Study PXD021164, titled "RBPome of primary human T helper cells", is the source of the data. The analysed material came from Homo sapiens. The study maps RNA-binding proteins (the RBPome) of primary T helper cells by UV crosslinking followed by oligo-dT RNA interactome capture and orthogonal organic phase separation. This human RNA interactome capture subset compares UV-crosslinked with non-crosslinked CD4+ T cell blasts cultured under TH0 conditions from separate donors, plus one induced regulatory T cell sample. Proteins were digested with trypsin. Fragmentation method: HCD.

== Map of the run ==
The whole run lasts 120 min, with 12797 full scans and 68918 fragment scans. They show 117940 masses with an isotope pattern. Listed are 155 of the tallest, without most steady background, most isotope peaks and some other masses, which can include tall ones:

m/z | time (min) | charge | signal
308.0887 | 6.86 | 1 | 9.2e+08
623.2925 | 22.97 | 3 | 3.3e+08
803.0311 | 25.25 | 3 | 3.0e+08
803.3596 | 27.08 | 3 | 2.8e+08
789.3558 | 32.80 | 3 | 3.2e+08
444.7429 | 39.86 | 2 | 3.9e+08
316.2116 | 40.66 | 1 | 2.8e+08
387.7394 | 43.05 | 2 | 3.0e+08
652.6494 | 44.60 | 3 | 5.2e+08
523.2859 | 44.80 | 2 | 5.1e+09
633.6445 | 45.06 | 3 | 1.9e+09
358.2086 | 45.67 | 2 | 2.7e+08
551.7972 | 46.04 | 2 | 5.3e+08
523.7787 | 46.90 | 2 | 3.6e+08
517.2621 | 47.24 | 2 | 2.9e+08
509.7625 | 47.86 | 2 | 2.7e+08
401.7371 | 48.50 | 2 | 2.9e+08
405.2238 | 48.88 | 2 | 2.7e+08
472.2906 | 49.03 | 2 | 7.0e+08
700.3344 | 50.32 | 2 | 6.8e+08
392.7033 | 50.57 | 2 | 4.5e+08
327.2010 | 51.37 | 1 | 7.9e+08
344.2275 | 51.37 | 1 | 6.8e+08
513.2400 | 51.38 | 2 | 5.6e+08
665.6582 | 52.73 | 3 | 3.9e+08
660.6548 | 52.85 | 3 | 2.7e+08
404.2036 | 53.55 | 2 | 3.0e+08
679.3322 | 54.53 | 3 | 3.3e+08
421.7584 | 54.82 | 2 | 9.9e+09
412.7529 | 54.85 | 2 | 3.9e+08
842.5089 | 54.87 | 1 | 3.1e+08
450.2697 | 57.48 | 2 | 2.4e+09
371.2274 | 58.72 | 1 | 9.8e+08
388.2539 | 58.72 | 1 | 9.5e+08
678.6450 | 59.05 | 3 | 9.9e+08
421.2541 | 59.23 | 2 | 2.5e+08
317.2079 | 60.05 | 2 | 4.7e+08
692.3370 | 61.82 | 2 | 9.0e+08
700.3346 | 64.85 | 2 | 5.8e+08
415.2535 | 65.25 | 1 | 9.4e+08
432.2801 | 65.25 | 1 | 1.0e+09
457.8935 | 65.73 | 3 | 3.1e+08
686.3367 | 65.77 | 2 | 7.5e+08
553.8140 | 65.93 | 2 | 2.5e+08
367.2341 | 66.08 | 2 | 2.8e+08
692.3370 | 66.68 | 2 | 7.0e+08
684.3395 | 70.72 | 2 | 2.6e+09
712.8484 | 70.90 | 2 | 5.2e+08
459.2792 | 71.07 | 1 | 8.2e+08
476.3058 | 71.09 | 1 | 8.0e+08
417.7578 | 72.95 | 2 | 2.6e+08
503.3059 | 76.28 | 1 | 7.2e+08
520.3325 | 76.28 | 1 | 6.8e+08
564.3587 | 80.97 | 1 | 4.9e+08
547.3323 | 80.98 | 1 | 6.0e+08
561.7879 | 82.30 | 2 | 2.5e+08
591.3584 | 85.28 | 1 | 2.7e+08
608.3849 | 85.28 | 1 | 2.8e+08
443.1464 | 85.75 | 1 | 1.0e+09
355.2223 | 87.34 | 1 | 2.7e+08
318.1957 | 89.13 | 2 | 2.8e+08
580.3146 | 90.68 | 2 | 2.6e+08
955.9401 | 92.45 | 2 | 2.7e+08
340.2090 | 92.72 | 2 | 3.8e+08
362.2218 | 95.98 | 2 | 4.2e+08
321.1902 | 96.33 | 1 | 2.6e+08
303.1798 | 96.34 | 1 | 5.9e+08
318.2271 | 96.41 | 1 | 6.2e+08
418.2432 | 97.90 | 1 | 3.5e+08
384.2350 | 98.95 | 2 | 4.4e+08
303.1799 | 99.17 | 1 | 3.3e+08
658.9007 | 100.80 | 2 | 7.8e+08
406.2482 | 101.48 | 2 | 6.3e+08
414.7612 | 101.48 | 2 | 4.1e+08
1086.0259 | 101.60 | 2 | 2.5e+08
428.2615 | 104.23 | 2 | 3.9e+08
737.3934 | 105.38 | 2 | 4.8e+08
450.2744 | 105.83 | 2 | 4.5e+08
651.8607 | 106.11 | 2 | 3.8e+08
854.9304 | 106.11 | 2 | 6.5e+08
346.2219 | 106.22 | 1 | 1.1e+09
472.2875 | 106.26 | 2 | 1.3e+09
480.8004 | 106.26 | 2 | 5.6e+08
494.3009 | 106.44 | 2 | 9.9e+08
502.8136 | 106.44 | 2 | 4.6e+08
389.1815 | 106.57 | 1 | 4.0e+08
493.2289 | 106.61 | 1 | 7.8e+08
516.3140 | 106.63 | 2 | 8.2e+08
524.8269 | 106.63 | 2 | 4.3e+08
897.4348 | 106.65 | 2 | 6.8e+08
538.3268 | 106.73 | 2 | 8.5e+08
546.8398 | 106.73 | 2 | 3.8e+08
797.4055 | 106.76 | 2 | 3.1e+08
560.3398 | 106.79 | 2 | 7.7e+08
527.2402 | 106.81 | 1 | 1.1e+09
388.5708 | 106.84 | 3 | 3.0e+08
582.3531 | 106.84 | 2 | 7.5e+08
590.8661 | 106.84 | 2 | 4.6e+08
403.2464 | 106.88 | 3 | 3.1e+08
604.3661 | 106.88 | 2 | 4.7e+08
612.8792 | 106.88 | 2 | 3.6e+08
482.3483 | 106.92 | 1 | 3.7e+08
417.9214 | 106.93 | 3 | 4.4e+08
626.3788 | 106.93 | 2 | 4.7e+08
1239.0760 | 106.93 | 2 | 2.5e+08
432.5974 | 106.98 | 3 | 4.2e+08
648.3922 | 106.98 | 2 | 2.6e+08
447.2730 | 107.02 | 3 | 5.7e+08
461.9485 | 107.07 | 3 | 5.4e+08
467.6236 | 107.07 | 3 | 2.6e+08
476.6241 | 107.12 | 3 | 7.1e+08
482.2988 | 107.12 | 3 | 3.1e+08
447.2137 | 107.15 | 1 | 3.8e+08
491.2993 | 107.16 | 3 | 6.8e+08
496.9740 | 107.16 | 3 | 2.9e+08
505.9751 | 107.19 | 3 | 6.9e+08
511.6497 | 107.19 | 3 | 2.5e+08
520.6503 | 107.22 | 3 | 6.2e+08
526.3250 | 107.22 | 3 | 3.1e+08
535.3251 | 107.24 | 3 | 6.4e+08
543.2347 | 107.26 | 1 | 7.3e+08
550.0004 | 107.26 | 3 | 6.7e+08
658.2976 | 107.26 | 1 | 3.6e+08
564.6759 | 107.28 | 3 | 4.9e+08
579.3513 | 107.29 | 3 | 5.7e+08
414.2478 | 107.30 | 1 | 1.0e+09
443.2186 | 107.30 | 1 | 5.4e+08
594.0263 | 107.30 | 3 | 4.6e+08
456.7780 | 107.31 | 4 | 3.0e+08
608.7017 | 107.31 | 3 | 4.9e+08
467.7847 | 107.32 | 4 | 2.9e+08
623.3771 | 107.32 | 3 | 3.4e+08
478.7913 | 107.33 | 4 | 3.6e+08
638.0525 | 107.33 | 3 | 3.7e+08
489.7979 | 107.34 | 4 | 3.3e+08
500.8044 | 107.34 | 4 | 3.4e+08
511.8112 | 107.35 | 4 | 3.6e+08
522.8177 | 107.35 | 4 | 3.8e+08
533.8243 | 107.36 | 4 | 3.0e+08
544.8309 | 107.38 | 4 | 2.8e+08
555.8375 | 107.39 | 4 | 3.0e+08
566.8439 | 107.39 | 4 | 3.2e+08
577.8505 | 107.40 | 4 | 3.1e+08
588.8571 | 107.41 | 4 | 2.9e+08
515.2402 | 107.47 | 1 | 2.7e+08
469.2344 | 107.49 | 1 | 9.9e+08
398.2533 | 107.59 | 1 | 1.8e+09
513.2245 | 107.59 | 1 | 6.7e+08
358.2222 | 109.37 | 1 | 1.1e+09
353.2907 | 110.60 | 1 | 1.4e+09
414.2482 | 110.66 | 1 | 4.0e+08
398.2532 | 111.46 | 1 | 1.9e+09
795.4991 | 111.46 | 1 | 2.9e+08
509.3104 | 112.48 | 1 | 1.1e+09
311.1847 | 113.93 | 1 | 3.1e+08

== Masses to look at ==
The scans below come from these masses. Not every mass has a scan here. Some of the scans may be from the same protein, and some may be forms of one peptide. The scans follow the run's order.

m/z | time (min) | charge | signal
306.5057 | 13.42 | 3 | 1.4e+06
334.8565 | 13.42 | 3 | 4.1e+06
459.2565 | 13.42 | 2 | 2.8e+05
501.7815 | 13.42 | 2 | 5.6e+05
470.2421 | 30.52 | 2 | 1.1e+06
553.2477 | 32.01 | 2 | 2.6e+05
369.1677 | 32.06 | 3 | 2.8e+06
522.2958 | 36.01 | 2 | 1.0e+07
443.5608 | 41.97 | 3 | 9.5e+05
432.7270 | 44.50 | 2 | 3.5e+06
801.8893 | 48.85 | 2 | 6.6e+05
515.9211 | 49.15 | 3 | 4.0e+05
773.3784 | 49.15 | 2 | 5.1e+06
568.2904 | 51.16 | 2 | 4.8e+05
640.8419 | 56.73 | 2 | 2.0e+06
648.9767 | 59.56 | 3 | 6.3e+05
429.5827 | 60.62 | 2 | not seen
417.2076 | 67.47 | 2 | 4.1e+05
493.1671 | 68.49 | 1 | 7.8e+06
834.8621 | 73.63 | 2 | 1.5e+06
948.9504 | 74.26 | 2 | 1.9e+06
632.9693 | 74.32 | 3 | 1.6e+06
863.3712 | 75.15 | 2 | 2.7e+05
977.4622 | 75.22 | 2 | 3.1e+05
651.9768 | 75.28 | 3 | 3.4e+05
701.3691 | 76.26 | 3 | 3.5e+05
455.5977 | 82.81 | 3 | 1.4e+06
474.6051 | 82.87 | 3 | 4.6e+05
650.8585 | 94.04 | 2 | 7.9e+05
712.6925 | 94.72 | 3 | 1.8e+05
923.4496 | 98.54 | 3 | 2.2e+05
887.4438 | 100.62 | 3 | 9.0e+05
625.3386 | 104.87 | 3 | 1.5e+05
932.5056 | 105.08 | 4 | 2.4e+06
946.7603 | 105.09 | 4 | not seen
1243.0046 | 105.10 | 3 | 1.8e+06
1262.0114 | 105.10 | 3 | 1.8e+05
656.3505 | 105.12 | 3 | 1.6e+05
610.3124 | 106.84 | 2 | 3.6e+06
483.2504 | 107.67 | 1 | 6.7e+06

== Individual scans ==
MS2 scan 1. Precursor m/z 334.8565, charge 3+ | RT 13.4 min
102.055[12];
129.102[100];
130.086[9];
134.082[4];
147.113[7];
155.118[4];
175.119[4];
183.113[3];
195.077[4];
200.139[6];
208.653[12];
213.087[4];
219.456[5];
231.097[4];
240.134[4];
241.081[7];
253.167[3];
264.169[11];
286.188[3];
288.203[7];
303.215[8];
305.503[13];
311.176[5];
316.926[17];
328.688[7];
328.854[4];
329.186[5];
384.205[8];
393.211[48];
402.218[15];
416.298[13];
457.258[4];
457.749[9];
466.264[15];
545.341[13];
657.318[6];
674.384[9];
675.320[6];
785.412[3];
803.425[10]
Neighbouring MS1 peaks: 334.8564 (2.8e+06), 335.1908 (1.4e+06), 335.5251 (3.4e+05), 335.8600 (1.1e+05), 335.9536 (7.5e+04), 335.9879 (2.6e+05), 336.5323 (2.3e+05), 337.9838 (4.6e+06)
What each peak is:
147.113 → y1 +K
303.215 → y2 +R
416.298 → y3 +L
208.653 → y3++
545.341 → y4 +E
674.384 → y5 +E
803.425 → y6 +E
402.218 → y6++
466.264 → y7++ +K
311.176 → y7+++
200.139 → b2 +AK
329.186 → b3 +E
129.102 → y1-H2O
130.086 → y1-NH3
286.188 → y2-NH3
264.169 → y4-H2O++
328.688 → y5-H2O++
785.412 → y6-H2O
393.211 → y6-H2O++
457.258 → y7-H2O++
457.749 → y7-NH3++
183.113 → b2-NH3
328.854 → prec-H2O+++
102.055 → immonium E
Top candidate: AKEEELRK
Reliability: 0.99
Source protein: KH domain-containing, RNA-binding, signal transduction-associated protein 1 (KHDRBS1, Q07666) (or a close relative)

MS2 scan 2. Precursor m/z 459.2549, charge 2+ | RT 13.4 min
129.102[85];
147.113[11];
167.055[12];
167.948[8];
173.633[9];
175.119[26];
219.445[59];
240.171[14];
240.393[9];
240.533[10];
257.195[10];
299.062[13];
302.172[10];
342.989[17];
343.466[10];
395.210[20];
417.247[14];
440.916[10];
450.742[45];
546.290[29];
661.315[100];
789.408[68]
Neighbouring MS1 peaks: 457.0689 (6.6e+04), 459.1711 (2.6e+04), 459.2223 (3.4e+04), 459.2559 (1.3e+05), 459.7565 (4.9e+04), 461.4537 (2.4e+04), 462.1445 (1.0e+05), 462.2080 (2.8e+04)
What each peak is:
175.119 → y1 +R
417.247 → y3 +LE
546.290 → y4 +E
661.315 → y5 +D
789.408 → y6 +K
395.210 → y6++
257.195 → b2 +KK
240.171 → b2-NH3
450.742 → prec-NH3++
Top candidate: KKDELER
Reliability: 0.95
Source protein: Small ribosomal subunit protein uS7 (RPS5, P46782)

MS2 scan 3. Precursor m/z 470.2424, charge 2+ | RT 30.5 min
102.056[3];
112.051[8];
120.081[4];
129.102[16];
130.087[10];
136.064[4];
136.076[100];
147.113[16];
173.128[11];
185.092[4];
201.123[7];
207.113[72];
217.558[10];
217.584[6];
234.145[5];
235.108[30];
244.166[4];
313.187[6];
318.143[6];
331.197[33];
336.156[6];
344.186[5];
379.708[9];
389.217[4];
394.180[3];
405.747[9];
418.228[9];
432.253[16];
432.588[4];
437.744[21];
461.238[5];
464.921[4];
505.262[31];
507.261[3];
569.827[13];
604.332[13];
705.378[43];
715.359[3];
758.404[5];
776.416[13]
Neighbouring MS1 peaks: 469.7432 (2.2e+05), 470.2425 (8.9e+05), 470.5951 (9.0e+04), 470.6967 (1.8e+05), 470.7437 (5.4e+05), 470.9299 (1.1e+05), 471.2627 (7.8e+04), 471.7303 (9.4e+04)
What each peak is:
147.113 → y1 +K
234.145 → y2 +S
331.197 → y3 +P
418.228 → y4 +S
505.262 → y5 +S
604.332 → y6 +V
705.378 → y7 +T
776.416 → y8 +A
235.108 → b2 +YA
336.156 → b3 +T
129.102 → y1-H2O
130.087 → y1-NH3
313.187 → y3-H2O
344.186 → y7-H2O++
758.404 → y8-H2O
379.708 → y8-H2O++
318.143 → b3-H2O
207.113 → a2
461.238 → prec-H2O++
173.128 → internal TV-CO
185.092 → internal SP
201.123 → internal TV
136.076 → immonium Y
Top candidate: YATVSSPSK
Reliability: 0.99
Source protein: OTU domain-containing protein 4 (OTUD4, Q01804)

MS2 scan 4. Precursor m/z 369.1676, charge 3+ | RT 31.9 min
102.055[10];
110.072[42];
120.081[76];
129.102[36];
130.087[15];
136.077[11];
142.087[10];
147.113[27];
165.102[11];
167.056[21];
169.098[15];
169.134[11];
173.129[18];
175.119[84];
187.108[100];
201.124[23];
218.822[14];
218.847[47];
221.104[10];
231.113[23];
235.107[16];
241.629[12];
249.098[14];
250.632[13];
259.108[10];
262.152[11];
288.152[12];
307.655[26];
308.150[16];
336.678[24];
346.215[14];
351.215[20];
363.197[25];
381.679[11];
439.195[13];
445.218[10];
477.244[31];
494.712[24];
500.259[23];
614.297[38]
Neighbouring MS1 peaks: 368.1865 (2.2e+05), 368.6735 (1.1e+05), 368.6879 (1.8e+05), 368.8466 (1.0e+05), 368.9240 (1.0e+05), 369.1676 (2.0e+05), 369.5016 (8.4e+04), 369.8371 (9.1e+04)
What each peak is:
175.119 → y1 +R
262.152 → y2 +S
363.197 → y3 +T
500.259 → y4 +H
250.632 → y4++
308.150 → y5++ +D
381.679 → y6++ +F
439.195 → y7++ +D
241.629 → y4-H2O++
494.712 → y8-H2O++
201.124 → a2
102.055 → immonium E
110.072 → immonium H
120.081 → immonium F
Top candidate: VEDFDHTSR
Reliability: 0.99
Source protein: OTU domain-containing protein 4 (OTUD4, Q01804)

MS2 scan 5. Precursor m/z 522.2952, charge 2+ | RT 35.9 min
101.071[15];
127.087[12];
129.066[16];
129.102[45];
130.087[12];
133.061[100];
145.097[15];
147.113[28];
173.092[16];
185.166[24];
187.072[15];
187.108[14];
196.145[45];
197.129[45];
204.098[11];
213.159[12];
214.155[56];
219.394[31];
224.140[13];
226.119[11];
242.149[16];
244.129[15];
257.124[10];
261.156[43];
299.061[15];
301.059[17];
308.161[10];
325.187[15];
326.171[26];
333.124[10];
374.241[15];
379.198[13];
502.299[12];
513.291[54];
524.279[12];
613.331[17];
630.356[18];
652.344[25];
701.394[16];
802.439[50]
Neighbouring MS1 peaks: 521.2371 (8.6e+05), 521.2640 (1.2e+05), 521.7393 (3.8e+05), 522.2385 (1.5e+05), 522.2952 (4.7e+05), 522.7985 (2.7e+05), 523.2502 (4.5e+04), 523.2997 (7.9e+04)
What each peak is:
147.113 → y1 +K
261.156 → y2 +N
374.241 → y3 +I
502.299 → y4 +Q
630.356 → y5 +Q
701.394 → y6 +A
802.439 → y7 +T
242.149 → b2 +QI
129.102 → y1-H2O
130.087 → y1-NH3
244.129 → y2-NH3
613.331 → y5-NH3
224.140 → b2-H2O
325.187 → b3-H2O
326.171 → b3-NH3
524.279 → b5-H2O
652.344 → b6-H2O
101.071 → a1
214.155 → a2
513.291 → prec-H2O++
145.097 → internal TA-CO
173.092 → internal TA
257.124 → internal QQ
Top candidate: QITAQQINK
Reliability: 0.99
Source protein: Regulator of nonsense transcripts 1 (UPF1, Q92900)

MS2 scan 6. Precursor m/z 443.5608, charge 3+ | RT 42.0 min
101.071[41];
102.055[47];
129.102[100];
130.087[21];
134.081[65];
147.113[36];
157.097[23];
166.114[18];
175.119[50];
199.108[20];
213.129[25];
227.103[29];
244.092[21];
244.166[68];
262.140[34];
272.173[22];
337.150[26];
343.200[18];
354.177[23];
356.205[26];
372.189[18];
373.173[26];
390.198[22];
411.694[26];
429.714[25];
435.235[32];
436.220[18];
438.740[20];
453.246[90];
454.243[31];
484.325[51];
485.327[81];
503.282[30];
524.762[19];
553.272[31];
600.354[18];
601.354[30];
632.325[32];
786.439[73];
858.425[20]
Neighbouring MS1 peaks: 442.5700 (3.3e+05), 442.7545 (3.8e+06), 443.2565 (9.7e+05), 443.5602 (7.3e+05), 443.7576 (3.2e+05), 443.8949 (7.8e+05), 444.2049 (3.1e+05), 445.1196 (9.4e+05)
What each peak is:
147.113 → y1 +K
262.140 → y2 +D
390.198 → y3 +Q
503.282 → y4 +L
632.325 → y5 +E
858.425 → y7 +PE
429.714 → y7++
244.092 → b2 +EN
372.189 → b3 +K
129.102 → y1-H2O
130.087 → y1-NH3
373.173 → y3-NH3
354.177 → b3-H2O
453.246 → b4-H2O
102.055 → a1
101.071 → immonium Q
Top candidate: ENKVPEELQDK
Reliability: 0.99
Source protein: GRB10-interacting GYF protein 1 (GIGYF1, O75420)

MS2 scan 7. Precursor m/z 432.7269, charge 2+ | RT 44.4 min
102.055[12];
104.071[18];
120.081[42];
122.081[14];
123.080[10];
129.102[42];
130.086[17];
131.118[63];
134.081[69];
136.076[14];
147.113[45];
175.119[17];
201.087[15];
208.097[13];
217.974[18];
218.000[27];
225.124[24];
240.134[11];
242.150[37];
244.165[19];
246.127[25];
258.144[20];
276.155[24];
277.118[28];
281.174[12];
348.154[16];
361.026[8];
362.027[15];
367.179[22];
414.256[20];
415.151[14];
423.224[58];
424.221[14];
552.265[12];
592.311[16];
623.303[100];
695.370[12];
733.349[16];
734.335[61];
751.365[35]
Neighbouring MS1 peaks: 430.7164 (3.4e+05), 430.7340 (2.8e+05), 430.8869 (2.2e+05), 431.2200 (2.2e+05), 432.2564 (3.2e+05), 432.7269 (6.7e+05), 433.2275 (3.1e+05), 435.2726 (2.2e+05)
What each peak is:
147.113 → y1 +K
276.155 → y2 +E
423.224 → y3 +F
552.265 → y4 +E
623.303 → y5 +A
751.365 → y6 +Q
242.150 → b2 +IQ
129.102 → y1-H2O
130.086 → y1-NH3
258.144 → y2-H2O
733.349 → y6-H2O
734.335 → y6-NH3
367.179 → y6-H2O++
225.124 → b2-NH3
201.087 → internal AE
277.118 → internal EF
348.154 → internal AEF
102.055 → immonium E
120.081 → immonium F
Top candidate: IQAEFEK
Reliability: 0.99
Source protein: Splicing factor 3A subunit 3 (SF3A3, Q12874)

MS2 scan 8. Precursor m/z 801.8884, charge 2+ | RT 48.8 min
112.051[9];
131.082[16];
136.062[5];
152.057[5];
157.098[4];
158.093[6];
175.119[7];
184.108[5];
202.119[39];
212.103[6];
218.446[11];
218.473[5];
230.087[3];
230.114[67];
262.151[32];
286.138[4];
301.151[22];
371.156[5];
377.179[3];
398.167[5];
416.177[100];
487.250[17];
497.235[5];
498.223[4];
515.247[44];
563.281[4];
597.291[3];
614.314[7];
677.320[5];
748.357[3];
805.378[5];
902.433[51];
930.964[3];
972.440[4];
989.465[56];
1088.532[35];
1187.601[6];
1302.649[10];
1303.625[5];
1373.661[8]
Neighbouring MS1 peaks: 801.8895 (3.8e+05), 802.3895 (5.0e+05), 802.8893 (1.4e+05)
What each peak is:
175.119 → y1 +R
262.151 → y2 +S
377.179 → y3 +D
563.281 → y5 +SV
677.320 → y6 +N
748.357 → y7 +A
805.378 → y8 +G
902.433 → y9 +P
989.465 → y10 +S
1088.532 → y11 +V
1187.601 → y12 +V
1373.661 → y14 +AD
230.114 → b2 +[Carbamidomethyl]-TA
301.151 → b3 +A
416.177 → b4 +D
515.247 → b5 +V
614.314 → b6 +V
158.093 → y1-NH3
972.440 → y10-NH3
212.103 → b2-H2O
398.167 → b4-H2O
497.235 → b5-H2O
131.082 → a1
202.119 → a2
487.250 → a5
286.138 → internal ADV
Top candidate: [Carbamidomethyl]-TAADVVSPGANSVDSR
Reliability: 0.60
Close rivals: something else 0.40
Source protein: OTU domain-containing protein 4 (OTUD4, Q01804), if the peptide is right

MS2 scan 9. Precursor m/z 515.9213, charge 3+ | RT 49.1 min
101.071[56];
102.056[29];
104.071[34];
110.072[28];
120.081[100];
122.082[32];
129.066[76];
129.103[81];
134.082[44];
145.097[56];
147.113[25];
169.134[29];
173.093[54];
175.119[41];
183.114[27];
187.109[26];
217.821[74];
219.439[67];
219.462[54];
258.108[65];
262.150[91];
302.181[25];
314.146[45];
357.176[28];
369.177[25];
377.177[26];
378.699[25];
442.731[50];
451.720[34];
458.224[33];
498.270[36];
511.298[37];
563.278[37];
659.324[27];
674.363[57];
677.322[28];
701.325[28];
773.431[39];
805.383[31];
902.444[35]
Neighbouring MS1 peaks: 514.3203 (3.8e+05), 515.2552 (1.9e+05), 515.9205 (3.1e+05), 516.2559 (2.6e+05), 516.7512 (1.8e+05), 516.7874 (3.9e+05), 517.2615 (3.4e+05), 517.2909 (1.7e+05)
What each peak is:
175.119 → y1 +R
262.150 → y2 +S
377.177 → y3 +D
563.278 → y5 +SV
677.322 → y6 +N
805.383 → y8 +GA
902.444 → y9 +P
451.720 → y9++
173.093 → b2 +TA
458.224 → b5 +ADV
145.097 → a2
258.108 → internal AAD
357.176 → internal AADV
Top candidate: TAADVVSPGANSVDSR
Reliability: 0.99
Source protein: OTU domain-containing protein 4 (OTUD4, Q01804)

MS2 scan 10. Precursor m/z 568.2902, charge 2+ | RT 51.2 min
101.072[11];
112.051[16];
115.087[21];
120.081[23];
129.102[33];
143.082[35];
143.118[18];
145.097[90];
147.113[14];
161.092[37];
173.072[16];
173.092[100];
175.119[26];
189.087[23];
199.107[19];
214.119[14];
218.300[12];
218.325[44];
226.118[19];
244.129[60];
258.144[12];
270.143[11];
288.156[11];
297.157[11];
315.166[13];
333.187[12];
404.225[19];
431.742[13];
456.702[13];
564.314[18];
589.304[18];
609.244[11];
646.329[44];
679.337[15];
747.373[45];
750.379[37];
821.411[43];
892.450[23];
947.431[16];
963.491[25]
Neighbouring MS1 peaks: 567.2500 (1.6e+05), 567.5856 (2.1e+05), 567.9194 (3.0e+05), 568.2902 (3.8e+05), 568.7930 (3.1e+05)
What each peak is:
147.113 → y1 +K
564.314 → y5
679.337 → y6 +D
750.379 → y7 +A
821.411 → y8 +A
892.450 → y9 +A
963.491 → y10 +A
173.092 → b2 +TA
244.129 → b3 +A
315.166 → b4 +A
129.102 → y1-H2O
226.118 → b3-H2O
297.157 → b4-H2O
145.097 → a2
115.087 → internal AA-CO
143.082 → internal AA
214.119 → internal VN
120.081 → immonium F
Top candidate: TAAAAADVNGFK
Reliability: 0.99
Source protein: OTU domain-containing protein 4 (OTUD4, Q01804)

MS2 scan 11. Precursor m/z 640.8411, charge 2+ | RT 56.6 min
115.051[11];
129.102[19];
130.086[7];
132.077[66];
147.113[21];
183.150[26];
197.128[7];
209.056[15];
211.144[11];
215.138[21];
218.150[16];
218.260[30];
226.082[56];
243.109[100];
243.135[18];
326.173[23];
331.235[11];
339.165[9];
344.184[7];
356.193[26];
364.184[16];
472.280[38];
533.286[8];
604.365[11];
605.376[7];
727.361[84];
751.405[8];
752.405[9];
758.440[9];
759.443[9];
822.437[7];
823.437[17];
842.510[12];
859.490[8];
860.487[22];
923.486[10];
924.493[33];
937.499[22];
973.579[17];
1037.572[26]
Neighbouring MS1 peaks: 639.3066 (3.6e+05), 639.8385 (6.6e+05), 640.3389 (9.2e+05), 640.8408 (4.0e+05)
What each peak is:
147.113 → y1 +K
727.361 → y6
364.184 → y6++
937.499 → y8 +PL
243.135 → b2 +EL
344.184 → b3 +T
129.102 → y1-H2O
130.086 → y1-NH3
822.437 → y7-H2O
326.173 → b3-H2O
215.138 → a2
Top candidate: ELTPLPPQEEK
Reliability: 0.90
Source protein: GRB10-interacting GYF protein 1 (GIGYF1, O75420)
Looks chimeric with: NQLTAM[Oxidation]SSVLAK (2+, m/z 639.84): y2 218.150, b2 243.109, y3 331.235, b3 356.193, y6 604.365, y7 751.405, y9 923.486

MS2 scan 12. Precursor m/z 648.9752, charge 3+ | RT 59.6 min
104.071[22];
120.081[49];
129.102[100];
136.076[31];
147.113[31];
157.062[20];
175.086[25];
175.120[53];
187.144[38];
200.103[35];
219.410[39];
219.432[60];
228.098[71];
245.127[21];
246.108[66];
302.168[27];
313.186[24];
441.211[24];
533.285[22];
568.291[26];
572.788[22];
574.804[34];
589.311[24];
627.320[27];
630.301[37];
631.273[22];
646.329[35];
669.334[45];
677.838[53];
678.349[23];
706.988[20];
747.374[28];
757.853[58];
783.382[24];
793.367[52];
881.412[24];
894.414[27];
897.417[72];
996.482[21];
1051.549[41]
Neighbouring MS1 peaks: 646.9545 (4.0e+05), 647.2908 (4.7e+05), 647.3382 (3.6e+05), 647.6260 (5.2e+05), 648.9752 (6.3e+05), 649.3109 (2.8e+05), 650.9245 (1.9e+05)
What each peak is: -
Top candidate: no reliable match

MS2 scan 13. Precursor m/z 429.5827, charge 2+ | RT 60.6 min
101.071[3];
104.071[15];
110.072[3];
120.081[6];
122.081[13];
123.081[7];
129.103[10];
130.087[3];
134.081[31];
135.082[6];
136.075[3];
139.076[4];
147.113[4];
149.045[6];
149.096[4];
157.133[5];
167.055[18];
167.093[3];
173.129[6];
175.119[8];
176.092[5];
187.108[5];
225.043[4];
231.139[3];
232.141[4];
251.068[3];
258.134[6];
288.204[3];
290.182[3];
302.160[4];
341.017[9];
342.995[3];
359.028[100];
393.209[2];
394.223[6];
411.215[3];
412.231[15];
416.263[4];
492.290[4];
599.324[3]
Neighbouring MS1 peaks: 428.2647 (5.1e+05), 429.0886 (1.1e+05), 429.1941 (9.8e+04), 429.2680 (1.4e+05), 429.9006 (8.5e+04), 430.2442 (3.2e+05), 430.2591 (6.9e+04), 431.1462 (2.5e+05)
What each peak is: -
Top candidate: unidentified

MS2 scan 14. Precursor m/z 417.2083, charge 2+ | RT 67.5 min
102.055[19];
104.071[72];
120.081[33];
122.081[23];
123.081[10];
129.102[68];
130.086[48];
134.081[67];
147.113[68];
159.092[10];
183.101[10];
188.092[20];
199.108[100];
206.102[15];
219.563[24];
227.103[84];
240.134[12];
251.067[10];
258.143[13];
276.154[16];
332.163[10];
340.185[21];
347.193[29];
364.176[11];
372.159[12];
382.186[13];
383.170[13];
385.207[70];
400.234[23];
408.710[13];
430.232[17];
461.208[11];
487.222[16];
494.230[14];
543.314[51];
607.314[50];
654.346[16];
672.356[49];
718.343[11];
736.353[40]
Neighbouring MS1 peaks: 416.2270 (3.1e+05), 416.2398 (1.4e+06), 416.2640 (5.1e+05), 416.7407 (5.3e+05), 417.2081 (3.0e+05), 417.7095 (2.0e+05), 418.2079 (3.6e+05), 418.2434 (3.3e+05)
What each peak is:
147.113 → y1 +K
276.154 → y2 +E
347.193 → y3 +A
494.230 → y4 +M[Oxidation]
607.314 → y5 +L
736.353 → y6 +E
227.103 → b2 +PE
340.185 → b3 +L
487.222 → b4 +M[Oxidation]
129.102 → y1-H2O
130.086 → y1-NH3
258.143 → y2-H2O
430.232 → y4-CH4SO
543.314 → y5-CH4SO
672.356 → y6-CH4SO
718.343 → y6-H2O
199.108 → a2
385.207 → prec-CH4SO++
332.163 → internal LM[Oxidation]A
461.208 → internal ELM[Oxidation]A
102.055 → immonium E
Top candidate: PELM[Oxidation]AEK
Reliability: 0.99
Source protein: KH domain-containing, RNA-binding, signal transduction-associated protein 1 (KHDRBS1, Q07666) (or a close relative)

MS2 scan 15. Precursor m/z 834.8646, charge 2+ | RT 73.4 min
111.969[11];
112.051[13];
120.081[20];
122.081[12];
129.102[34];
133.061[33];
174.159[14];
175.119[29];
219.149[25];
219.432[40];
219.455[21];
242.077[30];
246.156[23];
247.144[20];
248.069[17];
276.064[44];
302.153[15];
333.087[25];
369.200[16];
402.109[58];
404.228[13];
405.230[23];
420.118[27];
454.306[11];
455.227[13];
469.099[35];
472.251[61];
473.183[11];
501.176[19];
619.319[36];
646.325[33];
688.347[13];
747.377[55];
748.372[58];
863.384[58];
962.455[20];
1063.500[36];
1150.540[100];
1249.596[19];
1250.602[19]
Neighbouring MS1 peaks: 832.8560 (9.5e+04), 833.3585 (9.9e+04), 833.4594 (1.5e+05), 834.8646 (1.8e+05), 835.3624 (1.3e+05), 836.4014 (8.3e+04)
What each peak is:
175.119 → y1 +R
246.156 → y2 +A
472.251 → y4 +PE
619.319 → y5 +F
748.372 → y6 +E
863.384 → y7 +D
962.455 → y8 +V
1063.500 → y9 +T
1150.540 → y10 +S
1249.596 → y11 +V
276.064 → b2 +DC[Carbamidomethyl]
333.087 → b3 +G
420.118 → b4 +S
455.227 → y4-NH3
402.109 → b4-H2O
501.176 → b5-H2O
248.069 → a2
120.081 → immonium F
1250.602 → y11 isotope
Top candidate: DC[Carbamidomethyl]GSVSTVDEFPEAR
Reliability: 0.99
Source protein: OTU domain-containing protein 4 (OTUD4, Q01804)

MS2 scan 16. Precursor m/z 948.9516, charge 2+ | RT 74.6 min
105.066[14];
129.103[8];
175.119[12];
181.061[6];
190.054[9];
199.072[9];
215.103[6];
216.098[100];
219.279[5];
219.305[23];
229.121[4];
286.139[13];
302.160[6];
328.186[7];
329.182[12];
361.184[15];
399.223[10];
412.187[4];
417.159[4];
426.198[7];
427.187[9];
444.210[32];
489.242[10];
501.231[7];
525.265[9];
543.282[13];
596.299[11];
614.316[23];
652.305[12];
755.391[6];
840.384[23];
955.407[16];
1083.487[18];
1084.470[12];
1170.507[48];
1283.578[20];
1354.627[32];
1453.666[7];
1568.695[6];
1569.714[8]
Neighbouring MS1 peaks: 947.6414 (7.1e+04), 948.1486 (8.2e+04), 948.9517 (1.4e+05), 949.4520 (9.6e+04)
What each peak is:
175.119 → y1 +R
361.184 → y3 +GE
489.242 → y4 +Q
652.305 → y5 +Y
840.384 → y7 +ST
955.407 → y8 +D
1170.507 → y10 +SQ
1283.578 → y11 +L
1354.627 → y12 +A
216.098 → b2 +SQ
329.182 → b3 +I
444.210 → b4 +D
543.282 → b5 +V
614.316 → b6 +A
199.072 → b2-NH3
426.198 → b4-H2O
427.187 → b4-NH3
525.265 → b5-H2O
596.299 → b6-H2O
215.103 → internal DV
286.139 → internal DVA
328.186 → internal IDV
399.223 → internal IDVA
Top candidate: SQIDVALSQDSTYQGER
Reliability: 0.99
Source protein: Regulator of nonsense transcripts 1 (UPF1, Q92900)

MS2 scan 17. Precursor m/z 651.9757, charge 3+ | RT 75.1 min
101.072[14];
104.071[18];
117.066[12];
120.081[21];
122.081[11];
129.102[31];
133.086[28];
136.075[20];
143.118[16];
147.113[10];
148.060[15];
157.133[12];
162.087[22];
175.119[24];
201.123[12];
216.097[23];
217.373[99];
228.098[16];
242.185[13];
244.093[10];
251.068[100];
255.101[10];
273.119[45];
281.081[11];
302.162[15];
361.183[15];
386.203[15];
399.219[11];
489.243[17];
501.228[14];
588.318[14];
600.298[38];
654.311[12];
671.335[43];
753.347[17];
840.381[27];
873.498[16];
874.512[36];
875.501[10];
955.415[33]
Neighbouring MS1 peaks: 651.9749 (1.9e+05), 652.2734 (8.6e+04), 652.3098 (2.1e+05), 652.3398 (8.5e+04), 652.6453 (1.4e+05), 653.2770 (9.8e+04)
Relative to scan 16, the neutral mass is about 57.02 Da heavier. The peaks in common include that scan's y1, y3, y4, y7 and y8. Moved by the same mass: scan 16's b2 to 273.119, b3 to 386.203, b4 to 501.228, b5 to 600.298, b6 to 671.335.
What each peak is:
175.119 → y1 +R
361.183 → y3 +GE
489.243 → y4 +Q
753.347 → y6 +TY
840.381 → y7 +S
955.415 → y8 +D
273.119 → b2 +[Carbamidomethyl]-SQ
386.203 → b3 +I
501.228 → b4 +D
600.298 → b5 +V
671.335 → b6 +A
654.311 → b6-NH3
117.066 → a1
101.072 → immonium Q
136.075 → immonium Y
Top candidate: [Carbamidomethyl]-SQIDVALSQDSTYQGER
Reliability: 0.75
Close rivals: something else 0.25
Source protein: Regulator of nonsense transcripts 1 (UPF1, Q92900), if the peptide is right

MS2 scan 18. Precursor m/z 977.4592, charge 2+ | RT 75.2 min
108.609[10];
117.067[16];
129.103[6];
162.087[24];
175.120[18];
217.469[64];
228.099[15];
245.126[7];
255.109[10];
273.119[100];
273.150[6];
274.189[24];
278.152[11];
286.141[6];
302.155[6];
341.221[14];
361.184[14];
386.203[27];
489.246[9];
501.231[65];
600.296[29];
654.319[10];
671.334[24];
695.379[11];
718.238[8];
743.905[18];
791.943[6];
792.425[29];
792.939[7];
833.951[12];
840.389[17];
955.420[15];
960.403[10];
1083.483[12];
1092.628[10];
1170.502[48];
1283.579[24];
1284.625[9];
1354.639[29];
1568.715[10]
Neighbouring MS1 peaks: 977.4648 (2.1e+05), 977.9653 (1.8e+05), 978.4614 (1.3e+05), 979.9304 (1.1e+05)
Against scan 16, this peptide measures about 57.02 Da heavier. Recurring here: scan 16's y1, y3, y4, y7, y8, y10, y11 and y12. Moved by the same mass: scan 16's b2 to 273.119, b3 to 386.203, b4 to 501.231, b5 to 600.296, b6 to 671.334.
What each peak is:
175.120 → y1 +R
361.184 → y3 +GE
489.246 → y4 +Q
840.389 → y7 +STY
955.420 → y8 +D
1083.483 → y9 +Q
1170.502 → y10 +S
1283.579 → y11 +L
1354.639 → y12 +A
1568.715 → y14 +DV
273.119 → b2 +[Carbamidomethyl]-SQ
386.203 → b3 +I
501.231 → b4 +D
600.296 → b5 +V
671.334 → b6 +A
255.109 → b2-H2O
654.319 → b6-NH3
1284.625 → b12-H2O
117.067 → a1
245.126 → a2
286.141 → internal DVA
Top candidate: [Carbamidomethyl]-SQIDVALSQDSTYQGER
Reliability: 0.75
Close rivals: something else 0.25
Source protein: Regulator of nonsense transcripts 1 (UPF1, Q92900), if the peptide is right

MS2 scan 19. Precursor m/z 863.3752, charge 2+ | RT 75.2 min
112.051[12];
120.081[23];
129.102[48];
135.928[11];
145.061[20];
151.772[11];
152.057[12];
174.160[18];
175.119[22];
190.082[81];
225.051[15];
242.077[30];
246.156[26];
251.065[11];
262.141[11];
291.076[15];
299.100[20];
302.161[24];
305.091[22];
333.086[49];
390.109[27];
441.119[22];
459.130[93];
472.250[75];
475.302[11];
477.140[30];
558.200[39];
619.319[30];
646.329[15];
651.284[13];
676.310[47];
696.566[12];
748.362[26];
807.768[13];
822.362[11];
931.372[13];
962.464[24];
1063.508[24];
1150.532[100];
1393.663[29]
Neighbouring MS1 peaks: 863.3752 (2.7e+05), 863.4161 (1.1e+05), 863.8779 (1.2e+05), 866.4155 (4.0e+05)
Against scan 15, the neutral mass is about 57.02 Da heavier. Shared peaks include that scan's y1, y2, y4, y5, y6, y8, y9 and y10. Shifted by that mass: that scan's b2 to 333.086, b3 to 390.109, b4 to 477.140.
What each peak is:
175.119 → y1 +R
246.156 → y2 +A
472.250 → y4 +PE
619.319 → y5 +F
748.362 → y6 +E
962.464 → y8 +VD
1063.508 → y9 +T
1150.532 → y10 +S
1393.663 → y13 +GSV
333.086 → b2 +[Carbamidomethyl]-DC[Carbamidomethyl]
390.109 → b3 +G
477.140 → b4 +S
459.130 → b4-H2O
558.200 → b5-H2O
145.061 → a1
305.091 → a2
120.081 → immonium F
Top candidate: [Carbamidomethyl]-DC[Carbamidomethyl]GSVSTVDEFPEAR
Reliability: 0.85
Close rivals: D[Carbamidomethyl]C[Carbamidomethyl]GSVSTVDEFPEAR 0.05
The doubt is over which residue is modified.
Source protein: OTU domain-containing protein 4 (OTUD4, Q01804)

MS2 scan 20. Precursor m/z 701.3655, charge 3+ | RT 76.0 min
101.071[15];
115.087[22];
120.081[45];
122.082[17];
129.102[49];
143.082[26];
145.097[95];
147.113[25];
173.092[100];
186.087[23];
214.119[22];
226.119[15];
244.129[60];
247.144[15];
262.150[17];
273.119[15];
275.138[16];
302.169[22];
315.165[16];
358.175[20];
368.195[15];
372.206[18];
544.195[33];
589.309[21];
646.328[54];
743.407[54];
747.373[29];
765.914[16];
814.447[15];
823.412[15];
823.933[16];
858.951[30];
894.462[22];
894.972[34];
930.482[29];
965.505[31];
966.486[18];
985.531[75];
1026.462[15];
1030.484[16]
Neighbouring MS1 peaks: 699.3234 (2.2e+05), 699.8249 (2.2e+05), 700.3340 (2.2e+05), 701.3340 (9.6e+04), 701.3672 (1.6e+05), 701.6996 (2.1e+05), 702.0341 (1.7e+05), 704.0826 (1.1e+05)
Relative to scan 10, the neutral mass is about 966.51 Da heavier. Recurring here: scan 10's b2, b3, b4 and y1.
What each peak is:
147.113 → y1 +K
985.531 → y9
765.914 → y14++
858.951 → y16++ +AD
894.462 → y17++ +A
965.505 → y19++ +AA
173.092 → b2 +TA
244.129 → b3 +A
315.165 → b4 +A
129.102 → y1-H2O
226.119 → b3-H2O
368.195 → b5-H2O
145.097 → a2
115.087 → internal AA-CO
143.082 → internal AA
214.119 → internal VN
101.071 → immonium Q
120.081 → immonium F
Top candidate: TAAAAADVNGFKPLSGNEQLK
Reliability: 0.90
Source protein: OTU domain-containing protein 4 (OTUD4, Q01804)

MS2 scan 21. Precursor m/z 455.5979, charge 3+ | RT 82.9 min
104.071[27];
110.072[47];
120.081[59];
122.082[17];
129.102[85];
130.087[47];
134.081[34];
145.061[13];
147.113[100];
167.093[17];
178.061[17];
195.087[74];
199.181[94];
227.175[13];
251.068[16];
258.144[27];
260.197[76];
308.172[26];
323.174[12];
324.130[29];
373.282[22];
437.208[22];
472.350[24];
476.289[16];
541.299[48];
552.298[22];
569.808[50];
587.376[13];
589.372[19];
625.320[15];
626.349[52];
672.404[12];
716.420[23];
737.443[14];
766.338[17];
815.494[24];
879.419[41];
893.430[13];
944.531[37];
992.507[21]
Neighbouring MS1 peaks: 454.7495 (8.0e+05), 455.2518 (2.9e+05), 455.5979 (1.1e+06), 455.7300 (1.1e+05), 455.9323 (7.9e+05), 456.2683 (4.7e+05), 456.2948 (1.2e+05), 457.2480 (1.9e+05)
What each peak is:
147.113 → y1 +K
260.197 → y2 +I
373.282 → y3 +I
472.350 → y4 +V
587.376 → y5 +D
716.420 → y6 +E
815.494 → y7 +V
944.531 → y8 +E
541.299 → y9++ +H
569.808 → y10++ +G
626.349 → y11++ +L
227.175 → b2 +LL
893.430 → b8
992.507 → b9 +V
129.102 → y1-H2O
130.087 → y1-NH3
199.181 → a2
167.093 → internal GH-CO
195.087 → internal GH
308.172 → internal LGH
324.130 → internal GHE
110.072 → immonium H
Top candidate: LLGHEVEDVIIK
Reliability: 0.99
Source protein: Regulator of nonsense transcripts 1 (UPF1, Q92900)

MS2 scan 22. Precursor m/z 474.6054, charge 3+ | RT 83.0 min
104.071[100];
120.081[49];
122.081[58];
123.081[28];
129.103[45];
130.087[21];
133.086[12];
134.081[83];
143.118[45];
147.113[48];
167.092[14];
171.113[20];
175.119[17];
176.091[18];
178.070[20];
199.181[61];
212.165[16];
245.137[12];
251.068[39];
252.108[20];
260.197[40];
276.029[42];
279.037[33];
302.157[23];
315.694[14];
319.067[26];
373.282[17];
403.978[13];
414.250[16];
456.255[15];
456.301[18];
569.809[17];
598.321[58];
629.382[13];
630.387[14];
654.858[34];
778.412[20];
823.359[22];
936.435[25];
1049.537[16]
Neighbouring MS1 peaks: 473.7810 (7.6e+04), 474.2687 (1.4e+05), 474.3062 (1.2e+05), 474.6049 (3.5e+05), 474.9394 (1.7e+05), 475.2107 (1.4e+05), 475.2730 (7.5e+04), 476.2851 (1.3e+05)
What each peak is:
147.113 → y1 +K
260.197 → y2 +I
373.282 → y3 +I
569.809 → y9++
598.321 → y10++ +G
654.858 → y11++ +L
1049.537 → b9
129.103 → y1-H2O
130.087 → y1-NH3
199.181 → a2
Top candidate: LLGH[Carbamidomethyl]EVEDVIIK
Reliability: 0.30
Close rivals: LLGHEVED[Carbamidomethyl]VIIK 0.25; LLGHEVE[Carbamidomethyl]DVIIK 0.05; LLGHE[Carbamidomethyl]VEDVIIK 0.05; something else 0.35
The doubt is over which residue is modified.
Source protein: Regulator of nonsense transcripts 1 (UPF1, Q92900), if the peptide is right

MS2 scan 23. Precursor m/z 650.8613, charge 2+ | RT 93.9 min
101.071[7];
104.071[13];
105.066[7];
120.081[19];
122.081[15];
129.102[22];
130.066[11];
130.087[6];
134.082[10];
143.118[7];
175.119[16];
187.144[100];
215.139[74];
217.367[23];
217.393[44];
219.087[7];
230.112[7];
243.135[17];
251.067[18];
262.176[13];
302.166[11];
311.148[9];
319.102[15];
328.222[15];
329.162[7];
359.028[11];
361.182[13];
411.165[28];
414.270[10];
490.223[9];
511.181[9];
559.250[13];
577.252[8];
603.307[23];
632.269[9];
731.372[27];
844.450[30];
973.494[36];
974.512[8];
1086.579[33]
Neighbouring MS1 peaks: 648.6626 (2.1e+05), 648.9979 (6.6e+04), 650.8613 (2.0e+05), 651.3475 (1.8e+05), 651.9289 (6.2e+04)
What each peak is:
175.119 → y1 +R
361.182 → y3 +GE
490.223 → y4 +E
603.307 → y5 +L
731.372 → y6 +Q
844.450 → y7 +L
973.494 → y8 +E
1086.579 → y9 +L
215.139 → b2 +TL
328.222 → b3 +L
187.144 → a2
243.135 → internal LE
101.071 → immonium Q
Top candidate: TLLELQLEGER
Reliability: 0.99
Source protein: GRB10-interacting GYF protein 1 (GIGYF1, O75420)

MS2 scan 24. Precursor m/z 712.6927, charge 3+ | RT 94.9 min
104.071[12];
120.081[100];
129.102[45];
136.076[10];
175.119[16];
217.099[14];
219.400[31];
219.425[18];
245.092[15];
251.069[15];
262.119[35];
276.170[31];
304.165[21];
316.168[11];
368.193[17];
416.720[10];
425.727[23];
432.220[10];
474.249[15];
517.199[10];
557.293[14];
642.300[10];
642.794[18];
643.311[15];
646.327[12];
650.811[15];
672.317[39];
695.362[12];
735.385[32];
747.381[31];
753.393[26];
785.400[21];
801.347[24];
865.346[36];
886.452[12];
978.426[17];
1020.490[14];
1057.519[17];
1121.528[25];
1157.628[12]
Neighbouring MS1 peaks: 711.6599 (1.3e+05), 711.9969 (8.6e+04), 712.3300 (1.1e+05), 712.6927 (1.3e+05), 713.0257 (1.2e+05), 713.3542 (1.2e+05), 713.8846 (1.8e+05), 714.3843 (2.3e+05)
What each peak is:
175.119 → y1 +R
304.165 → y2 +E
432.220 → y3 +Q
865.346 → y7
978.426 → y8 +L
643.311 → y11++ +PPL
753.393 → b8
1157.628 → b12
801.347 → y7-CH4SO
735.385 → b8-H2O
316.168 → internal PFA
120.081 → immonium F
Top candidate: VPFAPGPSPPPLLGNM[Oxidation]DQER as its M+1 isotope
Reliability: 0.90
Source protein: GRB10-interacting GYF protein 1 (GIGYF1, O75420)

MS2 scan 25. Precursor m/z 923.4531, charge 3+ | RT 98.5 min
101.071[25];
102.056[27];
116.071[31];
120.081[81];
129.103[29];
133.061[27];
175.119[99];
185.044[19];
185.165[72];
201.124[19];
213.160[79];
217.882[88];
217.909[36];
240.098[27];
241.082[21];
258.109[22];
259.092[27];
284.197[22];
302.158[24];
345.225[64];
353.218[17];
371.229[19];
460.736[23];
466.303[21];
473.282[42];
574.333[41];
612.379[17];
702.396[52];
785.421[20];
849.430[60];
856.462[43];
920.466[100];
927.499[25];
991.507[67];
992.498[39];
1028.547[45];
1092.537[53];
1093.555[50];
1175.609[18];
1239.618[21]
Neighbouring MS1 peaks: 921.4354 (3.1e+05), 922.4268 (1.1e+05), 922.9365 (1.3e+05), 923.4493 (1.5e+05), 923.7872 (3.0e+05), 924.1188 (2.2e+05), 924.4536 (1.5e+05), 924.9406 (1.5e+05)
What each peak is:
175.119 → y1 +R
345.225 → y3 +GL
473.282 → y4 +Q
574.333 → y5 +T
702.396 → y6 +Q
849.430 → y7 +M[Oxidation]
920.466 → y8 +A
460.736 → y8++
991.507 → y9 +A
1092.537 → y10 +T
1239.618 → y11 +F
213.160 → b2 +LV
284.197 → b3 +A
371.229 → b4 +S
612.379 → b6 +LQ
856.462 → y8-CH4SO
927.499 → y9-CH4SO
1028.547 → y10-CH4SO
353.218 → b4-H2O
466.303 → b5-H2O
185.165 → a2
201.124 → internal SL
240.098 → internal EQ-H2O
241.082 → internal EE-H2O
258.109 → internal EQ
259.092 → internal EE
101.071 → immonium Q
102.056 → immonium E
120.081 → immonium F
Top candidate: LVASLQDSSLEEEQFTAAM[Oxidation]QTQGLR
Reliability: 0.99
Source protein: GRB10-interacting GYF protein 1 (GIGYF1, O75420)

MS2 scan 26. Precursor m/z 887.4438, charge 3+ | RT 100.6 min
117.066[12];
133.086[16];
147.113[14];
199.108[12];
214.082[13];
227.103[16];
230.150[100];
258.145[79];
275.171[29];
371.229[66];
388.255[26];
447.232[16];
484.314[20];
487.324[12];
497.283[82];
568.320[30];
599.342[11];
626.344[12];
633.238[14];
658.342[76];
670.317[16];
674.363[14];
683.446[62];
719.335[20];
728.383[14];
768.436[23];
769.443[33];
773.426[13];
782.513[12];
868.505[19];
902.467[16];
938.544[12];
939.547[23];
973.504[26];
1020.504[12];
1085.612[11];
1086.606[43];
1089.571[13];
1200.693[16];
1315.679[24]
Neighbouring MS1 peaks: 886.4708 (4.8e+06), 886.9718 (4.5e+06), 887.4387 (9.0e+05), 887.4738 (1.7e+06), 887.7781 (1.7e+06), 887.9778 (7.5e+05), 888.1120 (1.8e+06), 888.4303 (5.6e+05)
What each peak is:
147.113 → y1 +K
275.171 → y3 +GA
388.255 → y4 +L
487.324 → y5 +V
683.446 → y7 +PV
782.513 → y8 +V
1089.571 → y10 +C[Carbamidomethyl]M[Oxidation]
1315.679 → y12 +PE
658.342 → y12++
258.145 → b2 +[Carbamidomethyl]-SI
371.229 → b3 +L
484.314 → b4 +I
599.342 → b5 +D
728.383 → b6 +E
626.344 → y12-CH4SO++
117.066 → a1
230.150 → a2
199.108 → internal EP-CO
227.103 → internal EP
633.238 → internal PEC[Carbamidomethyl]M[Oxidation]V
Top candidate: [Carbamidomethyl]-SILIDESTQATEPEC[Carbamidomethyl]M[Oxidation]VPVVLGAK
Reliability: 0.75
Close rivals: something else 0.25
Source protein: Regulator of nonsense transcripts 1 (UPF1, Q92900), if the peptide is right

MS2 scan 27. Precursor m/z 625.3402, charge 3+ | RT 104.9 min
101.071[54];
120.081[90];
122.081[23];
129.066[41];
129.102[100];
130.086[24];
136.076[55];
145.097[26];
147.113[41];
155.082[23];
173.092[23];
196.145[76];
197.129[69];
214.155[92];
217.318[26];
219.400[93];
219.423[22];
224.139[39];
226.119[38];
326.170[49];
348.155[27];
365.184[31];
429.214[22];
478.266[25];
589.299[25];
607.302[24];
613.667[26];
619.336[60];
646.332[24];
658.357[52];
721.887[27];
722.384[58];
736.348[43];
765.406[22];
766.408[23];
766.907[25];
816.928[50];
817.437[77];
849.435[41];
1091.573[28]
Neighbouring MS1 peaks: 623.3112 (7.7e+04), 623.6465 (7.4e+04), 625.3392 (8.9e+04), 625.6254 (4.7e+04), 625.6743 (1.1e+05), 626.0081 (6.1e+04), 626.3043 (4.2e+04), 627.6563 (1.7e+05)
What each peak is:
147.113 → y1 +K
365.184 → y2 +W[Dioxidation]
478.266 → y3 +L
607.302 → y4 +E
736.348 → y5 +E
849.435 → y6 +L
1091.573 → y8 +NK
766.408 → y12++
816.928 → y13++ +T
129.102 → y1-H2O
130.086 → y1-NH3
348.155 → y2-NH3
589.299 → y4-H2O
721.887 → y11-H2O++
722.384 → y11-NH3++
224.139 → b2-H2O
326.170 → b3-NH3
101.071 → a1
214.155 → a2
619.336 → prec-H2O+++
145.097 → internal TA-CO
155.082 → internal TA-H2O
173.092 → internal TA
766.907 → y12++ isotope
817.437 → y13++ isotope
Top candidate: QITAQQINKLEELW[Dioxidation]K
Reliability: 0.90
Source protein: Regulator of nonsense transcripts 1 (UPF1, Q92900)

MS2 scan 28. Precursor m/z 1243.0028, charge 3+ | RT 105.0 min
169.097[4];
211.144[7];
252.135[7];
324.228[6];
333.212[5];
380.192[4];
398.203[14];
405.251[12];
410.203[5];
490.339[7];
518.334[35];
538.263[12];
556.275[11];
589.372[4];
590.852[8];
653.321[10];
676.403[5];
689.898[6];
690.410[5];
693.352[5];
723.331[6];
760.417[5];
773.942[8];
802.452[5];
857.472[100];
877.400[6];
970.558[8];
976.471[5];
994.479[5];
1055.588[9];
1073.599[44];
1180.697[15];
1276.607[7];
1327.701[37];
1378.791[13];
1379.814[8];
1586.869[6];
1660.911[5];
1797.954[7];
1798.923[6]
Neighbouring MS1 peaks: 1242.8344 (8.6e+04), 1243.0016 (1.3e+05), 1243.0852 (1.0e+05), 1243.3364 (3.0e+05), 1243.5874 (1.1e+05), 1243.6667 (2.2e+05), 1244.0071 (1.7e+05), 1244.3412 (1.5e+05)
What each peak is:
333.212 → y3 +SVK
760.417 → y8
857.472 → y9 +P
970.558 → y10 +L
1180.697 → y12 +PL
590.852 → y12++
1378.791 → y14 +PT
689.898 → y14++
773.942 → y16++ +PA
802.452 → y17++ +G
1660.911 → y18 +G
1327.701 → y29++
556.275 → b6
653.321 → b7 +P
1073.599 → b11
1586.869 → y17-NH3
410.203 → b5-H2O
538.263 → b6-H2O
1055.588 → b11-H2O
169.097 → internal PA
211.144 → internal PL
324.228 → internal PLL
398.203 → internal PATQ
405.251 → internal PPPL
518.334 → internal PPPLL
Top candidate: ASPATQPPPLLPPSATGPDATVGGPAPTPLLPPSATASVK
Reliability: 0.90
Source protein: KH domain-containing, RNA-binding, signal transduction-associated protein 1 (KHDRBS1, Q07666)

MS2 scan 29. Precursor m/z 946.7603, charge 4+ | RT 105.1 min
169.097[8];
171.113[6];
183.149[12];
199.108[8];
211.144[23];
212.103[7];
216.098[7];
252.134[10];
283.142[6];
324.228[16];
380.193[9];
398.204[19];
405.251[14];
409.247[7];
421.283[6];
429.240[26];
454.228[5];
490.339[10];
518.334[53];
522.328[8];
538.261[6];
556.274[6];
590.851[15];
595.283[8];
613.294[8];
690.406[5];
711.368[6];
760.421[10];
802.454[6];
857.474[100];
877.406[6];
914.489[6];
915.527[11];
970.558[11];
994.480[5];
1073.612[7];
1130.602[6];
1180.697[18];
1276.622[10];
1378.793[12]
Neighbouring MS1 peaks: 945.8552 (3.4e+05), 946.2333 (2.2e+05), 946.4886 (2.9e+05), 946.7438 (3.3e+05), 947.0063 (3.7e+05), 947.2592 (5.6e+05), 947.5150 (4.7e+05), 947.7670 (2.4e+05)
What each peak is:
760.421 → y8
857.474 → y9 +P
429.240 → y9++
970.558 → y10 +L
1180.697 → y12 +PL
590.851 → y12++
1378.793 → y14 +PT
802.454 → y17++ +GPA
216.098 → b2 +[Carbamidomethyl]-AS
613.294 → b6
595.283 → b6-H2O
169.097 → internal PA
171.113 → internal PT-CO
183.149 → internal PL-CO
199.108 → internal PT
211.144 → internal PL
212.103 → internal GGP
283.142 → internal GGPA
324.228 → internal PLL
398.204 → internal PATQ
405.251 → internal PPPL
409.247 → internal PTPL
421.283 → internal PPLL
454.228 → internal PPSAT
518.334 → internal PPPLL
522.328 → internal PTPLL
Top candidate: [Carbamidomethyl]-ASPATQPPPLLPPSATGPDATVGGPAPTPLLPPSATASVK
Reliability: 0.35
Close rivals: something else 0.65
Source protein: KH domain-containing, RNA-binding, signal transduction-associated protein 1 (KHDRBS1, Q07666), if the peptide is right

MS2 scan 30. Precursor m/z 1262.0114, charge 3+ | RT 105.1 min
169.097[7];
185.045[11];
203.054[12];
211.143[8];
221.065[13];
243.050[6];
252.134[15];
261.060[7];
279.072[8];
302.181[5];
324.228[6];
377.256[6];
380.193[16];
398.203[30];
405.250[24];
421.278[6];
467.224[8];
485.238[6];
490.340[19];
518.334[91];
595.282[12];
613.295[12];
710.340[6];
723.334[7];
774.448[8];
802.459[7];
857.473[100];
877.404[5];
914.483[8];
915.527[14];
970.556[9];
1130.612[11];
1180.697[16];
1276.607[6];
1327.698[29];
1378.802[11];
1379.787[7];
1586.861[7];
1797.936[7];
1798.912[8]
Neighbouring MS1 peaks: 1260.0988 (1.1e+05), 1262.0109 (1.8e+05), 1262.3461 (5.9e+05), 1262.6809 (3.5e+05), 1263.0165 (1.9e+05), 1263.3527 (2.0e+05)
What each peak is:
857.473 → y9
970.556 → y10 +L
1180.697 → y12 +PL
1378.802 → y14 +PT
802.459 → y17++ +GPA
1327.698 → y29++
485.238 → b5
613.295 → b6 +Q
710.340 → b7 +P
1130.612 → b11
1586.861 → y17-NH3
467.224 → b5-H2O
595.282 → b6-H2O
324.228 → internal PLL
398.203 → internal PATQ
405.250 → internal PPPL
421.278 → internal PPLL
518.334 → internal PPPLL
Top candidate: [Carbamidomethyl]-ASPATQPPPLLPPSATGPDATVGGPAPTPLLPPSATASVK
Reliability: 0.35
Close rivals: something else 0.65
Source protein: KH domain-containing, RNA-binding, signal transduction-associated protein 1 (KHDRBS1, Q07666), if the peptide is right

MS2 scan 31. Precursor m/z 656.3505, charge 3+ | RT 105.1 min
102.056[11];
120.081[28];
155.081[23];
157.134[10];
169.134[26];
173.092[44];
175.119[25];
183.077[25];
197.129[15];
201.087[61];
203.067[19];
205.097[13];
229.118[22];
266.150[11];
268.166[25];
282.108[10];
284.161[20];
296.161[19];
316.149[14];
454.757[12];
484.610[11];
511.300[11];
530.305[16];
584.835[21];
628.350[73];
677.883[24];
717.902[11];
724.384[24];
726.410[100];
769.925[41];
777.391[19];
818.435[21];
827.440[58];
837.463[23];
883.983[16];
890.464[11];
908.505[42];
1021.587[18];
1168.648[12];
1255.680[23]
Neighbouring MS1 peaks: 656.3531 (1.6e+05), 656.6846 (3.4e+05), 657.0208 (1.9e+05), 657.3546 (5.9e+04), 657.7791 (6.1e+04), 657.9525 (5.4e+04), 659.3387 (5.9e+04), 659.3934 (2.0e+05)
What each peak is:
175.119 → y1 +R
530.305 → y4 +NQI
724.384 → y5 +H[Carbamidomethyl]
837.463 → y6 +L
908.505 → y7 +A
454.757 → y7++
1021.587 → y8 +L
511.300 → y8++
1168.648 → y9 +F
584.835 → y9++
1255.680 → y10 +S
628.350 → y10++
677.883 → y11++ +V
726.410 → y12++ +P
769.925 → y13++ +S
827.440 → y14++ +D
883.983 → y15++ +I
201.087 → b2 +EA
717.902 → y12-NH3++
818.435 → y14-H2O++
183.077 → b2-H2O
296.161 → b3-H2O
102.056 → a1
173.092 → a2
169.134 → internal PV-CO
197.129 → internal PV
203.067 → internal DS
229.118 → internal ID
266.150 → internal SPV-H2O
284.161 → internal SPV
316.149 → internal IDS
120.081 → immonium F
Top candidate: EAIDSPVSFLALH[Carbamidomethyl]NQIR
Reliability: 0.90
Source protein: Regulator of nonsense transcripts 1 (UPF1, Q92900)

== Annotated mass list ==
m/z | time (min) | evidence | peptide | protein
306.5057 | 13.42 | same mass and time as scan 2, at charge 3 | KKDELER | RPS5
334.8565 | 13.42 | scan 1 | AKEEELRK | KHDRBS1 (or a close relative)
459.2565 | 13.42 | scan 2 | KKDELER | RPS5
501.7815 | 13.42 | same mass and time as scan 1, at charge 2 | AKEEELRK | KHDRBS1 (or a close relative)
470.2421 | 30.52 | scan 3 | YATVSSPSK | OTUD4
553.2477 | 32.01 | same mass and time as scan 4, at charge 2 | VEDFDHTSR | OTUD4
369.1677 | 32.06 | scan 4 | VEDFDHTSR | OTUD4
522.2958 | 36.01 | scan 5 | QITAQQINK | UPF1
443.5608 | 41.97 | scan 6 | ENKVPEELQDK | GIGYF1
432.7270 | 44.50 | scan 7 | IQAEFEK | SF3A3
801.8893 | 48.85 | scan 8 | [Carbamidomethyl]-TAADVVSPGANSVDSR (uncertain) | OTUD4, if the peptide is right
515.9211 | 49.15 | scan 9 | TAADVVSPGANSVDSR | OTUD4
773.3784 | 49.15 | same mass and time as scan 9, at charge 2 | TAADVVSPGANSVDSR | OTUD4
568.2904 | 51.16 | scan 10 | TAAAAADVNGFK | OTUD4
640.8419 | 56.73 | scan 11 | ELTPLPPQEEK | GIGYF1
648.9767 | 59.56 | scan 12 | unknown | -
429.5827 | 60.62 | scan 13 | unknown | -
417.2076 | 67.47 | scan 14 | PELM[Oxidation]AEK | KHDRBS1 (or a close relative)
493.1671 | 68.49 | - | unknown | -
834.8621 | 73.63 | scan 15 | DC[Carbamidomethyl]GSVSTVDEFPEAR | OTUD4
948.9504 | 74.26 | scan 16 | SQIDVALSQDSTYQGER | UPF1
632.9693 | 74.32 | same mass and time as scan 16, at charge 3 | SQIDVALSQDSTYQGER | UPF1
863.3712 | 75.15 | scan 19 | [Carbamidomethyl]-DC[Carbamidomethyl]GSVSTVDEFPEAR (site uncertain) | OTUD4
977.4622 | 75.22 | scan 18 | [Carbamidomethyl]-SQIDVALSQDSTYQGER (uncertain) | UPF1, if the peptide is right
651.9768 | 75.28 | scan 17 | [Carbamidomethyl]-SQIDVALSQDSTYQGER (uncertain) | UPF1, if the peptide is right
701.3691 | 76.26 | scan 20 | TAAAAADVNGFKPLSGNEQLK | OTUD4
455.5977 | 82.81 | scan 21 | LLGHEVEDVIIK | UPF1
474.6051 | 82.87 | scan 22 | LLGH[Carbamidomethyl]EVEDVIIK (only a guess) | UPF1, if the peptide is right
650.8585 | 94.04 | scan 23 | TLLELQLEGER | GIGYF1
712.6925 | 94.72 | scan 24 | VPFAPGPSPPPLLGNM[Oxidation]DQER as its M+1 isotope | GIGYF1
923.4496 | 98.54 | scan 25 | LVASLQDSSLEEEQFTAAM[Oxidation]QTQGLR | GIGYF1
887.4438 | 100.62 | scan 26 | [Carbamidomethyl]-SILIDESTQATEPEC[Carbamidomethyl]M[Oxidation]VPVVLGAK (uncertain) | UPF1, if the peptide is right
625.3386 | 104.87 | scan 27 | QITAQQINKLEELW[Dioxidation]K | UPF1
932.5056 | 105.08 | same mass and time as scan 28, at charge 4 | ASPATQPPPLLPPSATGPDATVGGPAPTPLLPPSATASVK | KHDRBS1
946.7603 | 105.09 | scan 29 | [Carbamidomethyl]-ASPATQPPPLLPPSATGPDATVGGPAPTPLLPPSATASVK (only a guess) | KHDRBS1, if the peptide is right
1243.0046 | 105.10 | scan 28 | ASPATQPPPLLPPSATGPDATVGGPAPTPLLPPSATASVK | KHDRBS1
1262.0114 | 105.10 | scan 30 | [Carbamidomethyl]-ASPATQPPPLLPPSATGPDATVGGPAPTPLLPPSATASVK (only a guess) | KHDRBS1, if the peptide is right
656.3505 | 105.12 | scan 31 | EAIDSPVSFLALH[Carbamidomethyl]NQIR | UPF1
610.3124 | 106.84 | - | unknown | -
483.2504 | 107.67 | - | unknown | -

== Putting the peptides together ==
- Scans 1, 14 and 28: 3 peptides of KH domain-containing, RNA-binding, signal transduction-associated protein 1 (KHDRBS1, Q07666). These scans cover residues 57-96, 105-111 and 207-214 of its 443 residues. 2 of the peptides could also come from a close relative. Scans 29 and 30 may belong here too.
- Scans 3, 4, 9, 10, 15, 19 and 20: 6 peptides of OTU domain-containing protein 4 (OTUD4, Q01804). These scans cover residues 213-233, 427-435, 541-549, 902-916 and 1000-1015 of its 1114 residues. Scan 8 may belong here too.
- Scans 5, 16, 21, 27 and 31: 5 peptides of Regulator of nonsense transcripts 1 (UPF1, Q92900). These scans cover residues 256-270, 456-467, 561-577 and 1100-1116 of its 1129 residues. Scans 17, 18, 22 and 26 may belong here too.
- Scans 6, 11, 23, 24 and 25: 5 peptides of GRB10-interacting GYF protein 1 (GIGYF1, O75420). These scans cover residues 53-63, 355-365, 435-459, 531-550 and 773-783 of its 1035 residues.